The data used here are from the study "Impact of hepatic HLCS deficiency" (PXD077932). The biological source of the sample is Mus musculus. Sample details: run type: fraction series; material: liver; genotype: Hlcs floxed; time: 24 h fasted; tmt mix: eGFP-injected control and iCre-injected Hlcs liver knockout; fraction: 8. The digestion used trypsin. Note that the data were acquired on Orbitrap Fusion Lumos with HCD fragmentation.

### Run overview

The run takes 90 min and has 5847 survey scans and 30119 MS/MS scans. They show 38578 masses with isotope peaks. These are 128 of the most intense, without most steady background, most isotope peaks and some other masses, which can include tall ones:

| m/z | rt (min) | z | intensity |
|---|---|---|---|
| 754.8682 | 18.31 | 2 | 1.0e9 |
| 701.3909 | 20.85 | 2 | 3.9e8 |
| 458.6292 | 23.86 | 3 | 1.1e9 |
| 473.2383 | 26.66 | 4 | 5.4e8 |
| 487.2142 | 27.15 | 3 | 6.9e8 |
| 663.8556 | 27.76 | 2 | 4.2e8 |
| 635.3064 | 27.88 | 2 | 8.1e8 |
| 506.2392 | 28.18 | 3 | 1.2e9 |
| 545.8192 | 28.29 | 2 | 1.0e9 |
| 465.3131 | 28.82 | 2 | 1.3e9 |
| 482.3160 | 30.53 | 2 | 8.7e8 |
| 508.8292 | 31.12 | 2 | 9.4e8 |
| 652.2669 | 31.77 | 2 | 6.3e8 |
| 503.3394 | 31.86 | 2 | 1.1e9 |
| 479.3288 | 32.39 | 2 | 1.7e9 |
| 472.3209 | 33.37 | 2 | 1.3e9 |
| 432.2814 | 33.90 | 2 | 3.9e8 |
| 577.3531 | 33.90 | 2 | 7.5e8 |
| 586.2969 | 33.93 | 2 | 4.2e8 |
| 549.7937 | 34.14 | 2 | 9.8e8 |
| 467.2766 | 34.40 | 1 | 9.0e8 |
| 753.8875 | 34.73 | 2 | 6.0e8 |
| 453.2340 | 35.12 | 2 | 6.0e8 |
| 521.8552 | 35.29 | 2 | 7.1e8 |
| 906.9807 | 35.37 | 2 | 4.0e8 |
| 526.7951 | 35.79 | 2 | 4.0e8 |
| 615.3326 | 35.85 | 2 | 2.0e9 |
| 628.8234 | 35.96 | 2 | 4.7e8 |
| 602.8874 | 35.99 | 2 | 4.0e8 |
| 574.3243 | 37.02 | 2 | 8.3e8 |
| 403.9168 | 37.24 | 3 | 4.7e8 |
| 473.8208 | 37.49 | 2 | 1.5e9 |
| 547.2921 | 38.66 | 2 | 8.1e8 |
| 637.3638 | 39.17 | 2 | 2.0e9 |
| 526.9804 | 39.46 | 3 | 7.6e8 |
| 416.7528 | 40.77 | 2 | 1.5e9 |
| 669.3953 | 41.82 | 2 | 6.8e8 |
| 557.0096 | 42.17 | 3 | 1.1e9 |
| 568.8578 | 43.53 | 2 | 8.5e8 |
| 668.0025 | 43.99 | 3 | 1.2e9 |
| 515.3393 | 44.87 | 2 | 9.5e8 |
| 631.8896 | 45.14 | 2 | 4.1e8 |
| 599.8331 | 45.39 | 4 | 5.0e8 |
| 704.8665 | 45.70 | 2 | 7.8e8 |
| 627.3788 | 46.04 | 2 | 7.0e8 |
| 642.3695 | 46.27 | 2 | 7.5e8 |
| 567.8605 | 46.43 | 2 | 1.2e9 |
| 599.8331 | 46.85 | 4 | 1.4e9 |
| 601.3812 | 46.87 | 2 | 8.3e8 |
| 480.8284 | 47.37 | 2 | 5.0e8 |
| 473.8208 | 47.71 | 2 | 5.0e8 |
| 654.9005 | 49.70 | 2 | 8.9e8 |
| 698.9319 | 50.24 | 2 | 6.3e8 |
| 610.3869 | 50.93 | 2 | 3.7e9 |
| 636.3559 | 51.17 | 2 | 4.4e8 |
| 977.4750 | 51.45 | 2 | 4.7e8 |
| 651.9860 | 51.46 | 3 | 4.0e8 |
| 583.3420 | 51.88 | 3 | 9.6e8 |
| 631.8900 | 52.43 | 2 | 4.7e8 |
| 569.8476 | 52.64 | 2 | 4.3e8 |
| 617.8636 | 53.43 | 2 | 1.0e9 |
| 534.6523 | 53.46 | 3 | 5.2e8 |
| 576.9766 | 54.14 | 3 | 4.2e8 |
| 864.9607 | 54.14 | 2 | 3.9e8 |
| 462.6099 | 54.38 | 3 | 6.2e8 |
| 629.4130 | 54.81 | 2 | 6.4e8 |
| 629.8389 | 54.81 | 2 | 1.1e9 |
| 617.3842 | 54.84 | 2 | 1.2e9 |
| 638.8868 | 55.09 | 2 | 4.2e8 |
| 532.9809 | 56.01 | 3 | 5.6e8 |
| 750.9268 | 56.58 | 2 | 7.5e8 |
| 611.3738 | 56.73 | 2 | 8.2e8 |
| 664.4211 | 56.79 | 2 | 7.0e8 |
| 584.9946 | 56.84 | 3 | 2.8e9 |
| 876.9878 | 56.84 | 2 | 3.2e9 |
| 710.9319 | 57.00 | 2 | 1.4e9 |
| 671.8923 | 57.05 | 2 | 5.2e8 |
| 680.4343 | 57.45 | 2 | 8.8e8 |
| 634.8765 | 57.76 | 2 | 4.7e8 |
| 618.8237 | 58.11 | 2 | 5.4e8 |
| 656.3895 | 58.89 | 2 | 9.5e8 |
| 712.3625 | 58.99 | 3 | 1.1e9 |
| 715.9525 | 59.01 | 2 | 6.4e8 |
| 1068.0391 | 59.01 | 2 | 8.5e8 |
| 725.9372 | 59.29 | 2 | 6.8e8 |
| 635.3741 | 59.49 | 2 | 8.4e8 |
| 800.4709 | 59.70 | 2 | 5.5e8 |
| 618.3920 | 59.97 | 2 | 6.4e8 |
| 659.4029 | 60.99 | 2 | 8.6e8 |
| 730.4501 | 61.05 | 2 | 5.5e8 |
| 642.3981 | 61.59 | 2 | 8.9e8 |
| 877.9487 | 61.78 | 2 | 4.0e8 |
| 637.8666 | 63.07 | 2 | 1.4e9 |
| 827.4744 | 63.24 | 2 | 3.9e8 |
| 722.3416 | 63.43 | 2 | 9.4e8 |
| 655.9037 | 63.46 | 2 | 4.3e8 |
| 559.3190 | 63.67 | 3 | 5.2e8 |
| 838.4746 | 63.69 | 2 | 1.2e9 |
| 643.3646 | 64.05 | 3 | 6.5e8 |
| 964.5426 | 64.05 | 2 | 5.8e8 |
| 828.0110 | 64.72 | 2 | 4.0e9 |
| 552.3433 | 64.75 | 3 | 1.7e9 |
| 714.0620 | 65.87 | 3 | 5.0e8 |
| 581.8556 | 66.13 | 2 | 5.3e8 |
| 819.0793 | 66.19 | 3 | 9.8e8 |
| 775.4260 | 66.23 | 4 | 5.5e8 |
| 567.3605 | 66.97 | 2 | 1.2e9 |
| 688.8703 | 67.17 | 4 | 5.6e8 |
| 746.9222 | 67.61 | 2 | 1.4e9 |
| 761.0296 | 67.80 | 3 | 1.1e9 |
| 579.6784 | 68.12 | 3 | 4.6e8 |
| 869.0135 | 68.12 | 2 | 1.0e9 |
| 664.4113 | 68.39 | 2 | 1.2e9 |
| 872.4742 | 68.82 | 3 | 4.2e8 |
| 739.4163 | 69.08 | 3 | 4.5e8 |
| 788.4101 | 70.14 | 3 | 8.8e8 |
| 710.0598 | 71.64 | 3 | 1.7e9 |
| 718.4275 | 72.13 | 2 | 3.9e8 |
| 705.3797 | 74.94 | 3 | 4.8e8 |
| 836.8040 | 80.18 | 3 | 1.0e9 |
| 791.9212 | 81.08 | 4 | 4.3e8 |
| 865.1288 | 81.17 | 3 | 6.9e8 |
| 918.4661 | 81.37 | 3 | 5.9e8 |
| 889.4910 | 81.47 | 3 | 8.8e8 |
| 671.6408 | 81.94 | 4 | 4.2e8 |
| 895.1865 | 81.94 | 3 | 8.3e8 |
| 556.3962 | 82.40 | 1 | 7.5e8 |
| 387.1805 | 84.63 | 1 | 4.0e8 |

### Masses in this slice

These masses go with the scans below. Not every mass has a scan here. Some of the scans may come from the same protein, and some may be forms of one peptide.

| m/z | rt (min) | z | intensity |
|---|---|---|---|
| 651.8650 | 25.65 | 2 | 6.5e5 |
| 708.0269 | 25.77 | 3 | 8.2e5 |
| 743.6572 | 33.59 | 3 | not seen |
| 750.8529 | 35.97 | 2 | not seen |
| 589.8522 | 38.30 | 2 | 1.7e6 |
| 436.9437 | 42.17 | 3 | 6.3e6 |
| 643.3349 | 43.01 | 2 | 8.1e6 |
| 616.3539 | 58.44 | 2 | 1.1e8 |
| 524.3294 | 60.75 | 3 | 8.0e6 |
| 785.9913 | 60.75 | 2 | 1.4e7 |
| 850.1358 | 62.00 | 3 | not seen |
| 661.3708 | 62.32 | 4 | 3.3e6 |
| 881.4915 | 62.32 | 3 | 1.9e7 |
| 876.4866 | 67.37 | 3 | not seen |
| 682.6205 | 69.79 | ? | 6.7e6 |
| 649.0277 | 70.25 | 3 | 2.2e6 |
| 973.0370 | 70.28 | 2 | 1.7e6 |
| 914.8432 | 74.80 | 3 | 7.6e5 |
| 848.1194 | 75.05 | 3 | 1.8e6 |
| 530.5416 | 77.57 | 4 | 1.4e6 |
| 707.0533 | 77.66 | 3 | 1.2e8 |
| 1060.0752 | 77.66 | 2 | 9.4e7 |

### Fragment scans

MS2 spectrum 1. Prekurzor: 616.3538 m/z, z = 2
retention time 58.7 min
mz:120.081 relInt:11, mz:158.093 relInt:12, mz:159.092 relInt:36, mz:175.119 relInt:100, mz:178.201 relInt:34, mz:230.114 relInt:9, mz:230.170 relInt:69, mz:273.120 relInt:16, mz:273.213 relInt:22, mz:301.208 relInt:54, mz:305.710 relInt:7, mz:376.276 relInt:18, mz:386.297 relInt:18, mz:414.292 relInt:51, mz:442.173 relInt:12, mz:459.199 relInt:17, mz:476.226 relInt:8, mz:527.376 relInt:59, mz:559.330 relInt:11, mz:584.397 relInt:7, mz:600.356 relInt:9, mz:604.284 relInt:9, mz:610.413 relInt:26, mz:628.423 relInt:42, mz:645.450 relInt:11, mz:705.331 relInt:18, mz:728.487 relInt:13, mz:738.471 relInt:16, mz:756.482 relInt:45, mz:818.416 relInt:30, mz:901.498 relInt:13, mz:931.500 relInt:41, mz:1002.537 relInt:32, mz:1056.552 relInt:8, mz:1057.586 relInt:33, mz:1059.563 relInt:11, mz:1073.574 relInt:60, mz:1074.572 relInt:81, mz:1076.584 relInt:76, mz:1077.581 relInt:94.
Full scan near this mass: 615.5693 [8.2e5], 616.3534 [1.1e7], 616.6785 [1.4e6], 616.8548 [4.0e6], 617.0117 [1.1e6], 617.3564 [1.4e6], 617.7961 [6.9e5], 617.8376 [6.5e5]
Explained peaks:
175.119,y1
230.170,whole tag
527.376,b3
301.208,b1
414.292,b2
756.482,b5
628.423,b4
931.500,y7
159.092,Imm-W
1057.586,b7
818.416,y6
610.413,b4-18
273.213,a1
386.297,a2
705.331,y5
459.199,y3-17
738.471,b5-18
273.120,y2-17
728.487,a5
158.093,y1-17
230.114,int(TQ)
604.284,y4
476.226,y3
Rank 1: (tmt)-AILTQWDR 99%
From: Flavin-containing monooxygenase 1 (Fmo1, P50285) (or a close relative)

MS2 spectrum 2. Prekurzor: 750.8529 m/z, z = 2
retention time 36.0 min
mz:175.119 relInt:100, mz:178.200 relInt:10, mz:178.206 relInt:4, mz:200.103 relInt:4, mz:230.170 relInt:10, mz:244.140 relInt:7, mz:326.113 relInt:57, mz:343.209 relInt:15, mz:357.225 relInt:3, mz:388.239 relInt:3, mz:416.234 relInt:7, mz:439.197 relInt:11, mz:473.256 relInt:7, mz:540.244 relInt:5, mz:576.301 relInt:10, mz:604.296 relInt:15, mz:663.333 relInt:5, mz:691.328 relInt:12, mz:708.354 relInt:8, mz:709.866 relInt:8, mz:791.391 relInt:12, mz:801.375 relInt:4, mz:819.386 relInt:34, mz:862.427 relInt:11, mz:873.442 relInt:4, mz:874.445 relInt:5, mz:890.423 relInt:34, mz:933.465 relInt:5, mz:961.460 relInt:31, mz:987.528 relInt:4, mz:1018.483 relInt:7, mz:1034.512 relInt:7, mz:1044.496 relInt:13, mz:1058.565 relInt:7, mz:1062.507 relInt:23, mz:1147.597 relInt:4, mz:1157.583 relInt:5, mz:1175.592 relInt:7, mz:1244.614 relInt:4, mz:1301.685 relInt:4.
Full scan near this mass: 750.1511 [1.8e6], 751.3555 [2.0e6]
Explained peaks:
175.119,y1
326.113,y2
819.386,b6
890.423,b7
961.460,b8
1062.507,b9
604.296,b4
1044.496,b9-18
691.328,b5
791.391,a6
439.197,y3
862.427,a7
576.301,a4
230.170,whole tag
1175.592,b10
1034.512,a9
473.256,b3
416.234,b2
663.333,a5
1157.583,b10-18
933.465,a8
540.244,y4
801.375,b6-18
1147.597,a10
200.103,int(QA)
388.239,a2
Rank 1: (tmt)-GEGMSQAATIC(triox)R 90%
From: Fumarylacetoacetase (Fah, P35505)

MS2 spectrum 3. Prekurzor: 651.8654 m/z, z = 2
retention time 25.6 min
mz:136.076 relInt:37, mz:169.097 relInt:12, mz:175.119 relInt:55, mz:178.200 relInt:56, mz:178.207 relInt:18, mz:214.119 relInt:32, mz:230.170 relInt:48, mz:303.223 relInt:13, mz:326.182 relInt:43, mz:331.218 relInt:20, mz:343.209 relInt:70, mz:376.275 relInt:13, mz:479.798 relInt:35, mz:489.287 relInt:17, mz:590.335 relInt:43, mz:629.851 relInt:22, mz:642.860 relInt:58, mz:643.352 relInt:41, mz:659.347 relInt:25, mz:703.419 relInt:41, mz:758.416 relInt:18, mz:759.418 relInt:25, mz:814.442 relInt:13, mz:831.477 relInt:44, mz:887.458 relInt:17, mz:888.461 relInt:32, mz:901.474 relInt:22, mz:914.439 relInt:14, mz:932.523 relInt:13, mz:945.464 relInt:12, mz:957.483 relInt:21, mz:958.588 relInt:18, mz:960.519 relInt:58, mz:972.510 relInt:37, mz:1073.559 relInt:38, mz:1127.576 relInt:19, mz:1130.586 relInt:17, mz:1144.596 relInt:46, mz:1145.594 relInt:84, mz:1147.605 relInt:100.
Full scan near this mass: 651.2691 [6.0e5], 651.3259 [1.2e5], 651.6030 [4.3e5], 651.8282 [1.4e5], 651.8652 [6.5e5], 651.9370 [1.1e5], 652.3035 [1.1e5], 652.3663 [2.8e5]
Explained peaks:
343.209,y3
642.860,precursor-18^2
960.519,b7
175.119,y1
230.170,whole tag
831.477,b6
326.182,y3-17
590.335,b4
643.352,precursor-17^2
703.419,b5
972.510,y9
901.474,y8
331.218,b1
489.287,b3
303.223,a1
932.523,a7
814.442,y7
169.097,int(PA)
Rank 1: (tmt)-TASTIQEPAR 99%
From: Uncharacterized protein C6orf47 homolog (D17h6s53e, Q9Z1R4)

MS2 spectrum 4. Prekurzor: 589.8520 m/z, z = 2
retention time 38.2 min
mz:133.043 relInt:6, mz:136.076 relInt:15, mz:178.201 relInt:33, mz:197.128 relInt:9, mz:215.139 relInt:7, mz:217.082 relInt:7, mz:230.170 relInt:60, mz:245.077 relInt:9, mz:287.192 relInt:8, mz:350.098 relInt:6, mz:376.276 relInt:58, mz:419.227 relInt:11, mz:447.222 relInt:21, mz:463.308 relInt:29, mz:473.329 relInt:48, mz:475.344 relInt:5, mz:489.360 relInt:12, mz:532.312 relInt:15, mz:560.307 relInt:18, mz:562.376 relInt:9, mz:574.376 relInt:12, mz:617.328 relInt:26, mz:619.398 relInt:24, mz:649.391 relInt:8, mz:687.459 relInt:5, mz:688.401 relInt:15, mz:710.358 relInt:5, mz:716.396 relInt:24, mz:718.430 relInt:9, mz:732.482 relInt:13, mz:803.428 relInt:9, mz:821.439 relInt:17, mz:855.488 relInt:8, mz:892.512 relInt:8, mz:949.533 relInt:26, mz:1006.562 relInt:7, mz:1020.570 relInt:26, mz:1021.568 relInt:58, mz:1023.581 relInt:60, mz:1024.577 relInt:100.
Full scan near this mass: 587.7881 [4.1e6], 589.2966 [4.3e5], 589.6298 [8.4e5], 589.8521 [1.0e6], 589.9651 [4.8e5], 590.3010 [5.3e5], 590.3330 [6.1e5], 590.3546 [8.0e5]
Explained peaks:
230.170,whole tag
376.276,y1
463.308,y2
617.328,b4
716.396,b5
619.398,y4
447.222,b2
560.307,b3
688.401,a5
532.312,a3
732.482,y5
419.227,a2
803.428,b6
562.376,y3
287.192,b1
892.512,y6
133.043,Imm-C(cam)
Rank 1: (tmt)-GC(cam)LGVSK(tmt) 99%
From: SPARC-related modular calcium-binding protein 1 (Smoc1, Q8BLY1)

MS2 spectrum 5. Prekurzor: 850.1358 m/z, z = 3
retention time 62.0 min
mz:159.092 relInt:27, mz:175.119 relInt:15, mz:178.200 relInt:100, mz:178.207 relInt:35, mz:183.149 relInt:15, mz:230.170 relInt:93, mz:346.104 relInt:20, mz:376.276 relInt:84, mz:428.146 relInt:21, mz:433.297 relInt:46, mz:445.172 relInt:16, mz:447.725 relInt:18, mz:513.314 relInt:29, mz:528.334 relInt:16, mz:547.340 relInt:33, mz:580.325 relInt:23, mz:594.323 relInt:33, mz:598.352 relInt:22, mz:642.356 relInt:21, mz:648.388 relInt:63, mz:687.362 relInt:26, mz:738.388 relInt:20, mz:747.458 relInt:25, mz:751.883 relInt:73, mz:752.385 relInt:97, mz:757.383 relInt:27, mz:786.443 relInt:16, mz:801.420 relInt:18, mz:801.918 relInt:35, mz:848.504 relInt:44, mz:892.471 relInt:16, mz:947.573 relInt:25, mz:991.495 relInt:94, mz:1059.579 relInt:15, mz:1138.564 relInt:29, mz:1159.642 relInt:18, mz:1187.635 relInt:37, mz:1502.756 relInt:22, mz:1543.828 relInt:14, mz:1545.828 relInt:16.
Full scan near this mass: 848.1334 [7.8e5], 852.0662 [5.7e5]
Explained peaks:
752.385,b11^2 M+1
230.170,whole tag
376.276,y1
751.883,b11^2
648.388,y4
433.297,y2
848.504,y6
1187.635,b9
801.918,b12^2 M+1
547.340,y3
594.323,b9^2
159.092,Imm-W
687.362,b10^2
747.458,y5
947.573,y7
598.352,b3
1502.756,b11
801.420,b12^2
1159.642,a9
892.471,b14-18^2
1059.579,b8
Rank 1: (tmt)-RPDFAVSGQWEVVTVTNGK(tmt) 99%
From: Flavin-containing monooxygenase 1 (Fmo1, P50285)

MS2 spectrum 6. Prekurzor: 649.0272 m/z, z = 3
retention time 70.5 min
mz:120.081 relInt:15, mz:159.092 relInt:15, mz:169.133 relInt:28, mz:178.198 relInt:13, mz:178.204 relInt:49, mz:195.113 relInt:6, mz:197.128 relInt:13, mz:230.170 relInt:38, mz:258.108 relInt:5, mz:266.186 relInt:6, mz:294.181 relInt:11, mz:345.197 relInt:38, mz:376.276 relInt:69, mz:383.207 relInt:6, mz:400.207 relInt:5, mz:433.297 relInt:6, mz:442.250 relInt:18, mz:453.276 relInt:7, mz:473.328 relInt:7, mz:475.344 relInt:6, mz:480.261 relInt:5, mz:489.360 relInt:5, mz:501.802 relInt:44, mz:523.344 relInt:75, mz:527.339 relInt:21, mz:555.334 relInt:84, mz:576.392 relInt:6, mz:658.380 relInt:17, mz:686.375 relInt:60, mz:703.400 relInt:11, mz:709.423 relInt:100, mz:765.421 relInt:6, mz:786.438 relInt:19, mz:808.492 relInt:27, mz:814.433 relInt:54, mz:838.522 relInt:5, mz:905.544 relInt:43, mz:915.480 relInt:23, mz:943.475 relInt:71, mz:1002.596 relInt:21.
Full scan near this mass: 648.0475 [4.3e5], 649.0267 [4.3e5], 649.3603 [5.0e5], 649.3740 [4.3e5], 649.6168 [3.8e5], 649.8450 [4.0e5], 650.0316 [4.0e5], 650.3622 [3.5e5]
Explained peaks:
709.423,y3
555.334,b3
523.344,y2
943.475,b6
376.276,y1
686.375,b4
814.433,b5
501.802,y6^2
905.544,y5
345.197,b1
230.170,whole tag
169.133,int(PV-28)
808.492,y4
915.480,a6
527.339,a3
1002.596,y6
786.438,a5
442.250,b2
658.380,a4
120.081,Imm-F
159.092,Imm-W
197.128,int(PV)
294.181,int(PPV)
453.276,y5^2
383.207,int(PVW)
195.113,int(PP)
258.108,int(QE)
480.261,int(PPVW)
Rank 1: (tmt)-DPLMQEPPVWFK(tmt) 99%
From: Sigma intracellular receptor 2 (Tmem97, Q8VD00)

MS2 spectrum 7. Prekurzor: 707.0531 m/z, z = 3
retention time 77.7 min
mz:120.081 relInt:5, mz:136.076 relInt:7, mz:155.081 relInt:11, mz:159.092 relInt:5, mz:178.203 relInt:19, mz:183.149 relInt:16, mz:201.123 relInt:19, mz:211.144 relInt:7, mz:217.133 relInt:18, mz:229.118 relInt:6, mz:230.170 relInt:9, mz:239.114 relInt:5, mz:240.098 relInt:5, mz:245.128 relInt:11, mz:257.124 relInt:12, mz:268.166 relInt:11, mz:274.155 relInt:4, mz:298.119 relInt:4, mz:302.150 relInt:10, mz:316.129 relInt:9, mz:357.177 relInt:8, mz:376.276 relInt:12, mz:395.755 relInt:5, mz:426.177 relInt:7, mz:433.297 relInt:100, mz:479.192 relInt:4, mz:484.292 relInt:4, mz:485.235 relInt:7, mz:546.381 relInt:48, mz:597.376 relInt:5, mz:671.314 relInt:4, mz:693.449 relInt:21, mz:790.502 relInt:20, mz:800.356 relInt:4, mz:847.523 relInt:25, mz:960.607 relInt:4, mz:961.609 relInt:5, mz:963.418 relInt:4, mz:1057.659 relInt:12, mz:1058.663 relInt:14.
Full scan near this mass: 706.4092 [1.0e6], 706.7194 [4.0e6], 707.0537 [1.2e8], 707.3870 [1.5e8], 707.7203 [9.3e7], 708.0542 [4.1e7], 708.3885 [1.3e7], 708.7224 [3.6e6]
Explained peaks:
433.297,y2
546.381,y3
847.523,y6
693.449,y4
790.502,y5
201.123,a2
217.133,int(PF-28)
183.149,int(PL-28)
1058.663,y8 M+1
376.276,y1
257.124,int(QQ)
1057.659,y8
268.166,int(PLG)
155.081,int(GP)
245.128,int(PF)
302.150,int(GPF)
230.170,whole tag
316.129,int(WE)
357.177,b3
485.235,b4
136.076,Imm-Y
211.144,int(PL)
229.118,b2
120.081,Imm-F
159.092,Imm-W
961.609,y7 M+1
395.755,y5^2
960.607,y7
800.356,b6
671.314,b5
963.418,b7
479.192,int(WEY)
298.119,int(WE-18)
Rank 1: DIQQWEYVPLGPFLGK(tmt) 99%
From: Fumarylacetoacetase (Fah, P35505)

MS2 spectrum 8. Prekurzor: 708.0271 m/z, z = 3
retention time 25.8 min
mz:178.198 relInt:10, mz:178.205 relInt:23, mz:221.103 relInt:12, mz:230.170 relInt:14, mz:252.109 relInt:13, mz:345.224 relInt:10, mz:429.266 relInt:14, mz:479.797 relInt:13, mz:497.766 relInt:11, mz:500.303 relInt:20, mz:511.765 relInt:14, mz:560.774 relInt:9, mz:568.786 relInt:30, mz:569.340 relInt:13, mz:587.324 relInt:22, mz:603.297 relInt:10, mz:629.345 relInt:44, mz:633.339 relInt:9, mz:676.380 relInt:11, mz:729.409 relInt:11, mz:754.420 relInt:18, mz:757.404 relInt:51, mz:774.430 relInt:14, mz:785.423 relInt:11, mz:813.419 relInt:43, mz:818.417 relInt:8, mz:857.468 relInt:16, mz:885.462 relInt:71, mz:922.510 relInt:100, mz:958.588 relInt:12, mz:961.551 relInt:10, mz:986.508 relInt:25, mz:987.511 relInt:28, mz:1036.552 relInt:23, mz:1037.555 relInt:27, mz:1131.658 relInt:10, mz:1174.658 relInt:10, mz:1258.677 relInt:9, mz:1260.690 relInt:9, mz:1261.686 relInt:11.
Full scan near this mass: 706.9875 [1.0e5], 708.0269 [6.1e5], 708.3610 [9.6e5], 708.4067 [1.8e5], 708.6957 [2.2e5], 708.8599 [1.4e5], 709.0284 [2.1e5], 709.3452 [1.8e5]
Explained peaks:
922.510,y9-64
885.462,b6
757.404,b5
629.345,b4
568.786,b8^2
987.511,y9 M+1
1037.555,y10-64 M+1
986.508,y9
1036.552,y10-64
500.303,b3
754.420,y7-64
857.468,a6
429.266,b2
511.765,b7^2
230.170,whole tag
569.340,y5-64
729.409,a5
633.339,y5
818.417,y7
Rank 1: (tmt)-AQAEQQHNPAANPTM(ox)IR 99%
From: CCR4-NOT transcription complex subunit 1 (Cnot1, Q6ZQ08)

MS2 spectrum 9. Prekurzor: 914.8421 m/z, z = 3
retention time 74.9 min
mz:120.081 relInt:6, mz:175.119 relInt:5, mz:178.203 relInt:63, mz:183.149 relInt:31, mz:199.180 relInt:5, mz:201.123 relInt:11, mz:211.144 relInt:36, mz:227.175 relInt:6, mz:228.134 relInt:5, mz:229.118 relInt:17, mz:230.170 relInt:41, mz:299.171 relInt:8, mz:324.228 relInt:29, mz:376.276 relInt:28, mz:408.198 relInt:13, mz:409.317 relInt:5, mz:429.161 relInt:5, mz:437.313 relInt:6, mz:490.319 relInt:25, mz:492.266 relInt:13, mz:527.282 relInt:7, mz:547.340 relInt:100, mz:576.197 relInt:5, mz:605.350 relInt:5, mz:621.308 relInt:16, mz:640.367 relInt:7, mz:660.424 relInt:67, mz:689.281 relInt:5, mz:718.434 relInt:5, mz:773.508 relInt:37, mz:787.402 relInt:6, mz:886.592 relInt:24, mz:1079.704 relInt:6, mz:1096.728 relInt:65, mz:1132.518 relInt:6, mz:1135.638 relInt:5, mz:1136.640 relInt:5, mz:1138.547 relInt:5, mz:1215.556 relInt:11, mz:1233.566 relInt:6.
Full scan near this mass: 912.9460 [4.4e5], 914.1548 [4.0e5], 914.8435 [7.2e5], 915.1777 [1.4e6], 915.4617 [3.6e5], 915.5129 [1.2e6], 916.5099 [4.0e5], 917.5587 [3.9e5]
Explained peaks:
547.340,y3
660.424,y4
1096.728,y8
230.170,whole tag
773.508,y5
211.144,int(PI)
183.149,int(PI-28)
324.228,int(PIL)
376.276,y1
490.319,y2
886.592,y6
229.118,b2
201.123,a2
1215.556,b11-18
299.171,int(LNA)
527.282,b5
640.367,b6
437.313,int(PILI)
1132.518,b10
1233.566,b11
1079.704,y8-17
787.402,b7
227.175,int(IL)
1135.638,y19-17^2
199.180,int(IL-28)
228.134,int(LN)
Rank 1: VELNALM(ox)TDETISNVPILILGNK(tmt) 99%
From: Small COPII coat GTPase SAR1A (Sar1a, P36536)

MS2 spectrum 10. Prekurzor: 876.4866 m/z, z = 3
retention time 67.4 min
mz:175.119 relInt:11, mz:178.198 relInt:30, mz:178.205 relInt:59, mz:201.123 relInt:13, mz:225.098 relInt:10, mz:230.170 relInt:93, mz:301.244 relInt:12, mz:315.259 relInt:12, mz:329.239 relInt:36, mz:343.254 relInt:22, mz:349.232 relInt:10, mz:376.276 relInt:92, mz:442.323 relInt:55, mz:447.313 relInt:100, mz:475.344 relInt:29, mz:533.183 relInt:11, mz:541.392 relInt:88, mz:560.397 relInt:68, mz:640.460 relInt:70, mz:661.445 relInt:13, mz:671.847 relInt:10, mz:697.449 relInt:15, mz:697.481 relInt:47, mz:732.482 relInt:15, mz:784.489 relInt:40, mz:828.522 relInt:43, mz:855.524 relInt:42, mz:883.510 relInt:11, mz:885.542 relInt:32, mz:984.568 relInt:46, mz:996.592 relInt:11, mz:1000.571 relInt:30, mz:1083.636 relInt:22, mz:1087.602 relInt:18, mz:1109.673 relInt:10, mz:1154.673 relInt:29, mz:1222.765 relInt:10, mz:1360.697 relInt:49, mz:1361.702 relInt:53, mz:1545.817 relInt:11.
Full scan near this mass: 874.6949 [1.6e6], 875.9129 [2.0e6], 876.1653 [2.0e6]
Explained peaks:
447.313,y2
230.170,whole tag
376.276,y1
541.392,b3
640.460,b4
560.397,y3
442.323,b2
1361.702,b12 M+1
1360.697,b12
697.481,b5
984.568,y7
828.522,b6
855.524,y6
784.489,y5
329.239,b1
885.542,b7
1000.571,b8
1154.673,y9
1083.636,y8
1087.602,b9
301.244,a1
225.098,int(SH)
349.232,y4^2
Rank 1: (tmt)-VLVVGMGN(deam)SGTDIAVEASHLAK(tmt) 99%
From: Flavin-containing monooxygenase 1 (Fmo1, P50285)

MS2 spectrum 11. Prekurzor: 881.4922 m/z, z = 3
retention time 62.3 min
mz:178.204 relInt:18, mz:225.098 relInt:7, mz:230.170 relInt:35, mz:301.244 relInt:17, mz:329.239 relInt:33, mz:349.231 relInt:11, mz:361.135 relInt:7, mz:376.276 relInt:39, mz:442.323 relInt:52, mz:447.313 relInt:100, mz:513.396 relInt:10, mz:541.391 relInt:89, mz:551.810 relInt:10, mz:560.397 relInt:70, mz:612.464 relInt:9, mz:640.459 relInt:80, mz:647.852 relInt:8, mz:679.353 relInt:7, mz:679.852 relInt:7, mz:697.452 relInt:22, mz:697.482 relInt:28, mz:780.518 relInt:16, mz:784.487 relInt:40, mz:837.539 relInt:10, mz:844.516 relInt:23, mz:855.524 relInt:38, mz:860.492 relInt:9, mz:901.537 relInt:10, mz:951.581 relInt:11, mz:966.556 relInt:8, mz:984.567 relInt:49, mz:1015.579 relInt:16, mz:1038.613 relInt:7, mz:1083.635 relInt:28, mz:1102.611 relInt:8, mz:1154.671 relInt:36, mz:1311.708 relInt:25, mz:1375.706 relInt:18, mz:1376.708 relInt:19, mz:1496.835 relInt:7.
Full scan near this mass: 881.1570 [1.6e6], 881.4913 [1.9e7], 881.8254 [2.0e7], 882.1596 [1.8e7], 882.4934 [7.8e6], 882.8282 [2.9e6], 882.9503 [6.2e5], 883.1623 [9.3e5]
Compared with scan 10, the neutral mass is about 15.02 Da heavier. The peaks in common include scan 10's y2, y3, y4^2, y5, y6, y7, y8 and y9. Shifted by that mass: scan 10's b8 to 1015.579, b9 to 1102.611, b12 to 1375.706.
Explained peaks:
447.313,y2
541.391,b3
640.459,b4
560.397,y3
442.323,b2
984.567,y7
784.487,y5
376.276,y1
855.524,y6
1154.671,y9
230.170,whole tag
329.239,b1
697.482,b5
1083.635,y8
1311.708,b12-64
844.516,b6
697.452,y4
1376.708,b12 M+1
1375.706,b12
301.244,a1
780.518,b6-64
1015.579,b8
951.581,b8-64
349.231,y4^2
901.537,b7
513.396,a3
837.539,b7-64
612.464,a4
966.556,y7-18
1102.611,b9
225.098,int(SH)
1038.613,b9-64
361.135,int(SGTD)
Rank 1: (tmt)-VLVVGM(ox)GNSGTDIAVEASHLAK(tmt) 99%
From: Flavin-containing monooxygenase 1 (Fmo1, P50285)

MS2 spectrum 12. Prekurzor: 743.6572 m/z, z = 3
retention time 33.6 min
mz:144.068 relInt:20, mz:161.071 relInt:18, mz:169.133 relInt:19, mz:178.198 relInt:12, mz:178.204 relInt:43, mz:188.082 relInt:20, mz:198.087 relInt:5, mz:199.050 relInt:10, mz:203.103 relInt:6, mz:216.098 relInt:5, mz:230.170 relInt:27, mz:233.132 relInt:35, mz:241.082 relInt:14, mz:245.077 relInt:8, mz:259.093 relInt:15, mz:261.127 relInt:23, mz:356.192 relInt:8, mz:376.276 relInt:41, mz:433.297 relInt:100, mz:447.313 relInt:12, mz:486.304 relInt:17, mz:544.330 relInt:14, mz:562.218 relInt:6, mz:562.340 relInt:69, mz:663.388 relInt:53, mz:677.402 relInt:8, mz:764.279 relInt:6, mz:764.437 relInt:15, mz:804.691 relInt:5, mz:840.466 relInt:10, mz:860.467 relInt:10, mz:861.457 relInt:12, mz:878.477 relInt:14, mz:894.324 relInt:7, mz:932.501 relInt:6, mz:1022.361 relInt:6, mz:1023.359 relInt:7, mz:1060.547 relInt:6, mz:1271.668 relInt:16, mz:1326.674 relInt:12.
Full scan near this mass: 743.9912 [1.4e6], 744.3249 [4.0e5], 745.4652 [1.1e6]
Explained peaks:
433.297,y2
562.340,y3
663.388,y4
376.276,y1
233.132,a2
230.170,whole tag
261.127,b2
764.437,y5
259.093,int(EE)
544.330,y3-18
241.082,int(EE-18)
878.477,y6
861.457,y6-17
860.467,y6-18
245.077,int(ED)
1023.359,b9 M+1
203.103,int(TT)
764.279,b7
1022.361,b9
1060.547,y8-18
562.218,b5
216.098,int(NT)
198.087,int(NT-18)
Rank 1: M(ox)LGEDSDEEEEANTTEGK(tmt) 99%
From: Solute carrier family 4 (anion exchanger), member 1, adaptor protein (Slc4a1ap, E9PX68)

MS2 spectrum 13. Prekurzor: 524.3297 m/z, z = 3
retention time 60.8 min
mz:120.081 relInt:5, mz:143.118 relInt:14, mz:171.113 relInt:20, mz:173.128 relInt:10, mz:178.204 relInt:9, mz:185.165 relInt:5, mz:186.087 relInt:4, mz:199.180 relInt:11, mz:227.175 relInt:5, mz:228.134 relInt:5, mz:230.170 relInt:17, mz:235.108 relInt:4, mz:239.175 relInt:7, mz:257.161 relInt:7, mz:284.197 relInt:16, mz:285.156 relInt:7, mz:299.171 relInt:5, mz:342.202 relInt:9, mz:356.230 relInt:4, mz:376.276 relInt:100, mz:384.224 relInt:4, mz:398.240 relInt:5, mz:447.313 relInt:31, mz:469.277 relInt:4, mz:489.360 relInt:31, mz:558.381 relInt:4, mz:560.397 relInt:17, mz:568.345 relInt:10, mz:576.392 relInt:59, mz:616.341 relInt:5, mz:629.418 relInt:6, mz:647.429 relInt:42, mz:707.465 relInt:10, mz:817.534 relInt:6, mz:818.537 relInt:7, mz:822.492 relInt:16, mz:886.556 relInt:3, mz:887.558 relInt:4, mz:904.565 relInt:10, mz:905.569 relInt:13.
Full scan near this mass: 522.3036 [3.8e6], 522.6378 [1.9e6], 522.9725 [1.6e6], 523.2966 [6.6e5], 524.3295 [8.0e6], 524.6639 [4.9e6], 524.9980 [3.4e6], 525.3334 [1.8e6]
Explained peaks:
376.276,y1
576.392,y3
647.429,y4
489.360,y2
171.113,b2
230.170,whole tag
284.197,b3
143.118,a2
568.345,b7
904.565,y7
285.156,int(VGAG)
818.537,y6 M+1
817.534,y6
629.418,y4-18
228.134,int(VGA)
558.381,y3-18
186.087,int(GAG)
886.556,y7-18
Rank 1: VAIVGAGVSGLASIK(tmt) 99%
From: Flavin-containing monooxygenase 1 (Fmo1, P50285)

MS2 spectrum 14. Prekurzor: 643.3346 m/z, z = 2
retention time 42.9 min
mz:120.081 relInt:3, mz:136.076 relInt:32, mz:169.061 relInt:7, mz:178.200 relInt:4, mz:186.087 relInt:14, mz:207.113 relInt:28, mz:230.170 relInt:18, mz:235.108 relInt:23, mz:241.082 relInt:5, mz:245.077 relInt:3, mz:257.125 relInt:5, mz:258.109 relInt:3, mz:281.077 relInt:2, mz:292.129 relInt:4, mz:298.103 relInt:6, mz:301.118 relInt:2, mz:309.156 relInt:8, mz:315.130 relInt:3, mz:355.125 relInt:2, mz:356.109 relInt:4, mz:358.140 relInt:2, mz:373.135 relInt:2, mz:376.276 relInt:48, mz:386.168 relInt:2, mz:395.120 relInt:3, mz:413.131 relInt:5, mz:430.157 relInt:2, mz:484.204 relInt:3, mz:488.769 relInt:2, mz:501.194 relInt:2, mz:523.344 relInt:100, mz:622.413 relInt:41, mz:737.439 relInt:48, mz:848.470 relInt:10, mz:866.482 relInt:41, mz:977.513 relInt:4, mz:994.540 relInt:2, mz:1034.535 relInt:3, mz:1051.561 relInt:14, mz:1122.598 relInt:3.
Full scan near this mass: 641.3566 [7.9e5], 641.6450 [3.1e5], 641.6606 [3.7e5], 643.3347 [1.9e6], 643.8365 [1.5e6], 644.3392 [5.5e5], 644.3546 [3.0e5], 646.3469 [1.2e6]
Explained peaks:
523.344,y2
376.276,y1
737.439,y4
866.482,y5
622.413,y3
136.076,Imm-Y
207.113,a2
235.108,b2
230.170,whole tag
186.087,int(GQ)
1051.561,y7
848.470,y5-18
257.125,int(AGQ)
292.129,b3
977.513,y6-17
245.077,int(ED)
315.130,int(GQE)
1122.598,y8
1034.535,y7-17
258.109,int(QE)
120.081,Imm-F
994.540,y6
488.769,y6-18^2
430.157,int(GQED)
355.125,int(QED-18)
373.135,int(QED)
386.168,int(AGQE)
Rank 1: YAGQEDVFK(tmt) 99%
From: Kinesin family member 13B (Kif13b, A0A286YCV9)

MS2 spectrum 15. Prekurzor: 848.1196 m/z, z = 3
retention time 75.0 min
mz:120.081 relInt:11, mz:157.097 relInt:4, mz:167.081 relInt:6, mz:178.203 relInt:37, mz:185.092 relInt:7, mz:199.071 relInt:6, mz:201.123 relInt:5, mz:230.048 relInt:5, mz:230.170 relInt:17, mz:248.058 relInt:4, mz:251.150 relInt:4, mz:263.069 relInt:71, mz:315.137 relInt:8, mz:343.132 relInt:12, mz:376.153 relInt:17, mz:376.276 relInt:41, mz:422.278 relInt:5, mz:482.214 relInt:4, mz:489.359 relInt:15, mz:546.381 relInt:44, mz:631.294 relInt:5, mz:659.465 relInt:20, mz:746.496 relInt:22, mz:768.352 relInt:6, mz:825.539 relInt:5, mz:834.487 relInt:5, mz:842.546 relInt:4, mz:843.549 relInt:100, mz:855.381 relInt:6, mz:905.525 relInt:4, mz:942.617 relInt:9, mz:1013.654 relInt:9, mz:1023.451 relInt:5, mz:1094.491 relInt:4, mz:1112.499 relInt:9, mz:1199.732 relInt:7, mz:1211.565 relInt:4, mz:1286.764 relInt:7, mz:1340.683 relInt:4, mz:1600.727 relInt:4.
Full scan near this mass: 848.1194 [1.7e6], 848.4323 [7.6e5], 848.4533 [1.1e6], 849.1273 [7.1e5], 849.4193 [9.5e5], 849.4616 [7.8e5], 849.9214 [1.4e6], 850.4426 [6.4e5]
Explained peaks: -
Rank 1: unknown

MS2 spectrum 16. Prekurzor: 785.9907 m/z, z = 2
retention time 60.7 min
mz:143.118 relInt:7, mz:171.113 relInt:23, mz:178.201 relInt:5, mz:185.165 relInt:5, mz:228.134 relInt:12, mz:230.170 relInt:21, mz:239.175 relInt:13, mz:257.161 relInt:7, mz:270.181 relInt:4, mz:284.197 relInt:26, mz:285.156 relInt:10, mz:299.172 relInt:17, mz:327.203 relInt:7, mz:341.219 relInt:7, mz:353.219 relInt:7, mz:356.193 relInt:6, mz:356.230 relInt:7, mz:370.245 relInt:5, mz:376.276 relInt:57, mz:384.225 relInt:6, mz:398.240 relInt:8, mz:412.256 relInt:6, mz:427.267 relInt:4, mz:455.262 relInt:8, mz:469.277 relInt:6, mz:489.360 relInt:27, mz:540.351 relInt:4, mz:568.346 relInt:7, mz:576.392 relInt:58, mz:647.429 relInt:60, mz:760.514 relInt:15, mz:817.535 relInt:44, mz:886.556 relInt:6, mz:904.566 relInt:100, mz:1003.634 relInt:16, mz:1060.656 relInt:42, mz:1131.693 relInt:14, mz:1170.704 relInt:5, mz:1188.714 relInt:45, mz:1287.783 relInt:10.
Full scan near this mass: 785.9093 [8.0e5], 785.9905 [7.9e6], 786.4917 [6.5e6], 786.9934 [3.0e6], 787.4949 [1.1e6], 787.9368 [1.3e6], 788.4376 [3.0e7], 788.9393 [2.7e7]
The same neutral mass as scan 13, at another charge and at about the same time. Shared peaks include that scan's b3, b7, y1, y2, y3, y4, y6 and y7.
Explained peaks:
904.566,y7
647.429,y4
576.392,y3
376.276,y1
1188.714,y11
817.535,y6
1060.656,y9
489.360,y2
284.197,b3
171.113,b2
230.170,whole tag
1003.634,y8
760.514,y5
1131.693,y10
228.134,int(VGA)
285.156,int(VGAG)
1287.783,y12
143.118,a2
568.346,b7
341.219,int(AIVG)
886.556,y7-18
1170.704,y11-18
540.351,a7
270.181,int(IVG)
Rank 1: VAIVGAGVSGLASIK(tmt) 99%
From: Flavin-containing monooxygenase 1 (Fmo1, P50285)

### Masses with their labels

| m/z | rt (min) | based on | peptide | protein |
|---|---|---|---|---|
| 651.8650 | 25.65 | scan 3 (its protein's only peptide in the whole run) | (tmt)-TASTIQEPAR | D17h6s53e (rests on one peptide) |
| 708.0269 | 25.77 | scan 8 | (tmt)-AQAEQQHNPAANPTM(ox)IR | Cnot1 |
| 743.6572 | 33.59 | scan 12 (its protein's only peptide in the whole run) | M(ox)LGEDSDEEEEANTTEGK(tmt) | Slc4a1ap (rests on one peptide) |
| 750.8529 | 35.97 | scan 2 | (tmt)-GEGMSQAATIC(triox)R | Fah |
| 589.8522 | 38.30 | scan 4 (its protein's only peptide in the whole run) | (tmt)-GC(cam)LGVSK(tmt) | Smoc1 (rests on one peptide) |
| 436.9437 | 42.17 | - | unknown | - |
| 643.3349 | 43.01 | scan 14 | YAGQEDVFK(tmt) | Kif13b |
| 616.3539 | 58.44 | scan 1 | (tmt)-AILTQWDR | Fmo1 (or a close relative) |
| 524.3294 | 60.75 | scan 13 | VAIVGAGVSGLASIK(tmt) | Fmo1 |
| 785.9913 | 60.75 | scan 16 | VAIVGAGVSGLASIK(tmt) | Fmo1 |
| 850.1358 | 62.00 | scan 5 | (tmt)-RPDFAVSGQWEVVTVTNGK(tmt) | Fmo1 |
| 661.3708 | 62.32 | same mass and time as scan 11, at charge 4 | (tmt)-VLVVGM(ox)GNSGTDIAVEASHLAK(tmt) | Fmo1 |
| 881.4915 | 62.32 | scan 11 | (tmt)-VLVVGM(ox)GNSGTDIAVEASHLAK(tmt) | Fmo1 |
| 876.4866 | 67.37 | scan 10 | (tmt)-VLVVGMGN(deam)SGTDIAVEASHLAK(tmt) | Fmo1 |
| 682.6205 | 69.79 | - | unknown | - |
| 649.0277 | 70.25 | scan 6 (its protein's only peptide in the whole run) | (tmt)-DPLMQEPPVWFK(tmt) | Tmem97 (rests on one peptide) |
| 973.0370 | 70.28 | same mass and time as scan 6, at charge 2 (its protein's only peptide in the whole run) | (tmt)-DPLMQEPPVWFK(tmt) | Tmem97 (rests on one peptide) |
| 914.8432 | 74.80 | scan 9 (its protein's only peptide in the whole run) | VELNALM(ox)TDETISNVPILILGNK(tmt) | Sar1a (rests on one peptide) |
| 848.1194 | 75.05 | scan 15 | unknown | - |
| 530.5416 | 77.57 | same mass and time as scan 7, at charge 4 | DIQQWEYVPLGPFLGK(tmt) | Fah |
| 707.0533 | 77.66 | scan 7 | DIQQWEYVPLGPFLGK(tmt) | Fah |
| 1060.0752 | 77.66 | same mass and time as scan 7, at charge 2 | DIQQWEYVPLGPFLGK(tmt) | Fah |

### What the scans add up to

- Scans 1, 5, 10, 11, 13 and 16: 4 peptides of Flavin-containing monooxygenase 1 (Fmo1, P50285). These scans cover residues 5-19, 116-134, 187-208 and 487-494 of its 532 residues. 1 of the peptides could also come from a close relative.
- Scans 2 and 7: 2 peptides of Fumarylacetoacetase (Fah, P35505). These scans cover residues 238-253 and 305-316 of its 419 residues.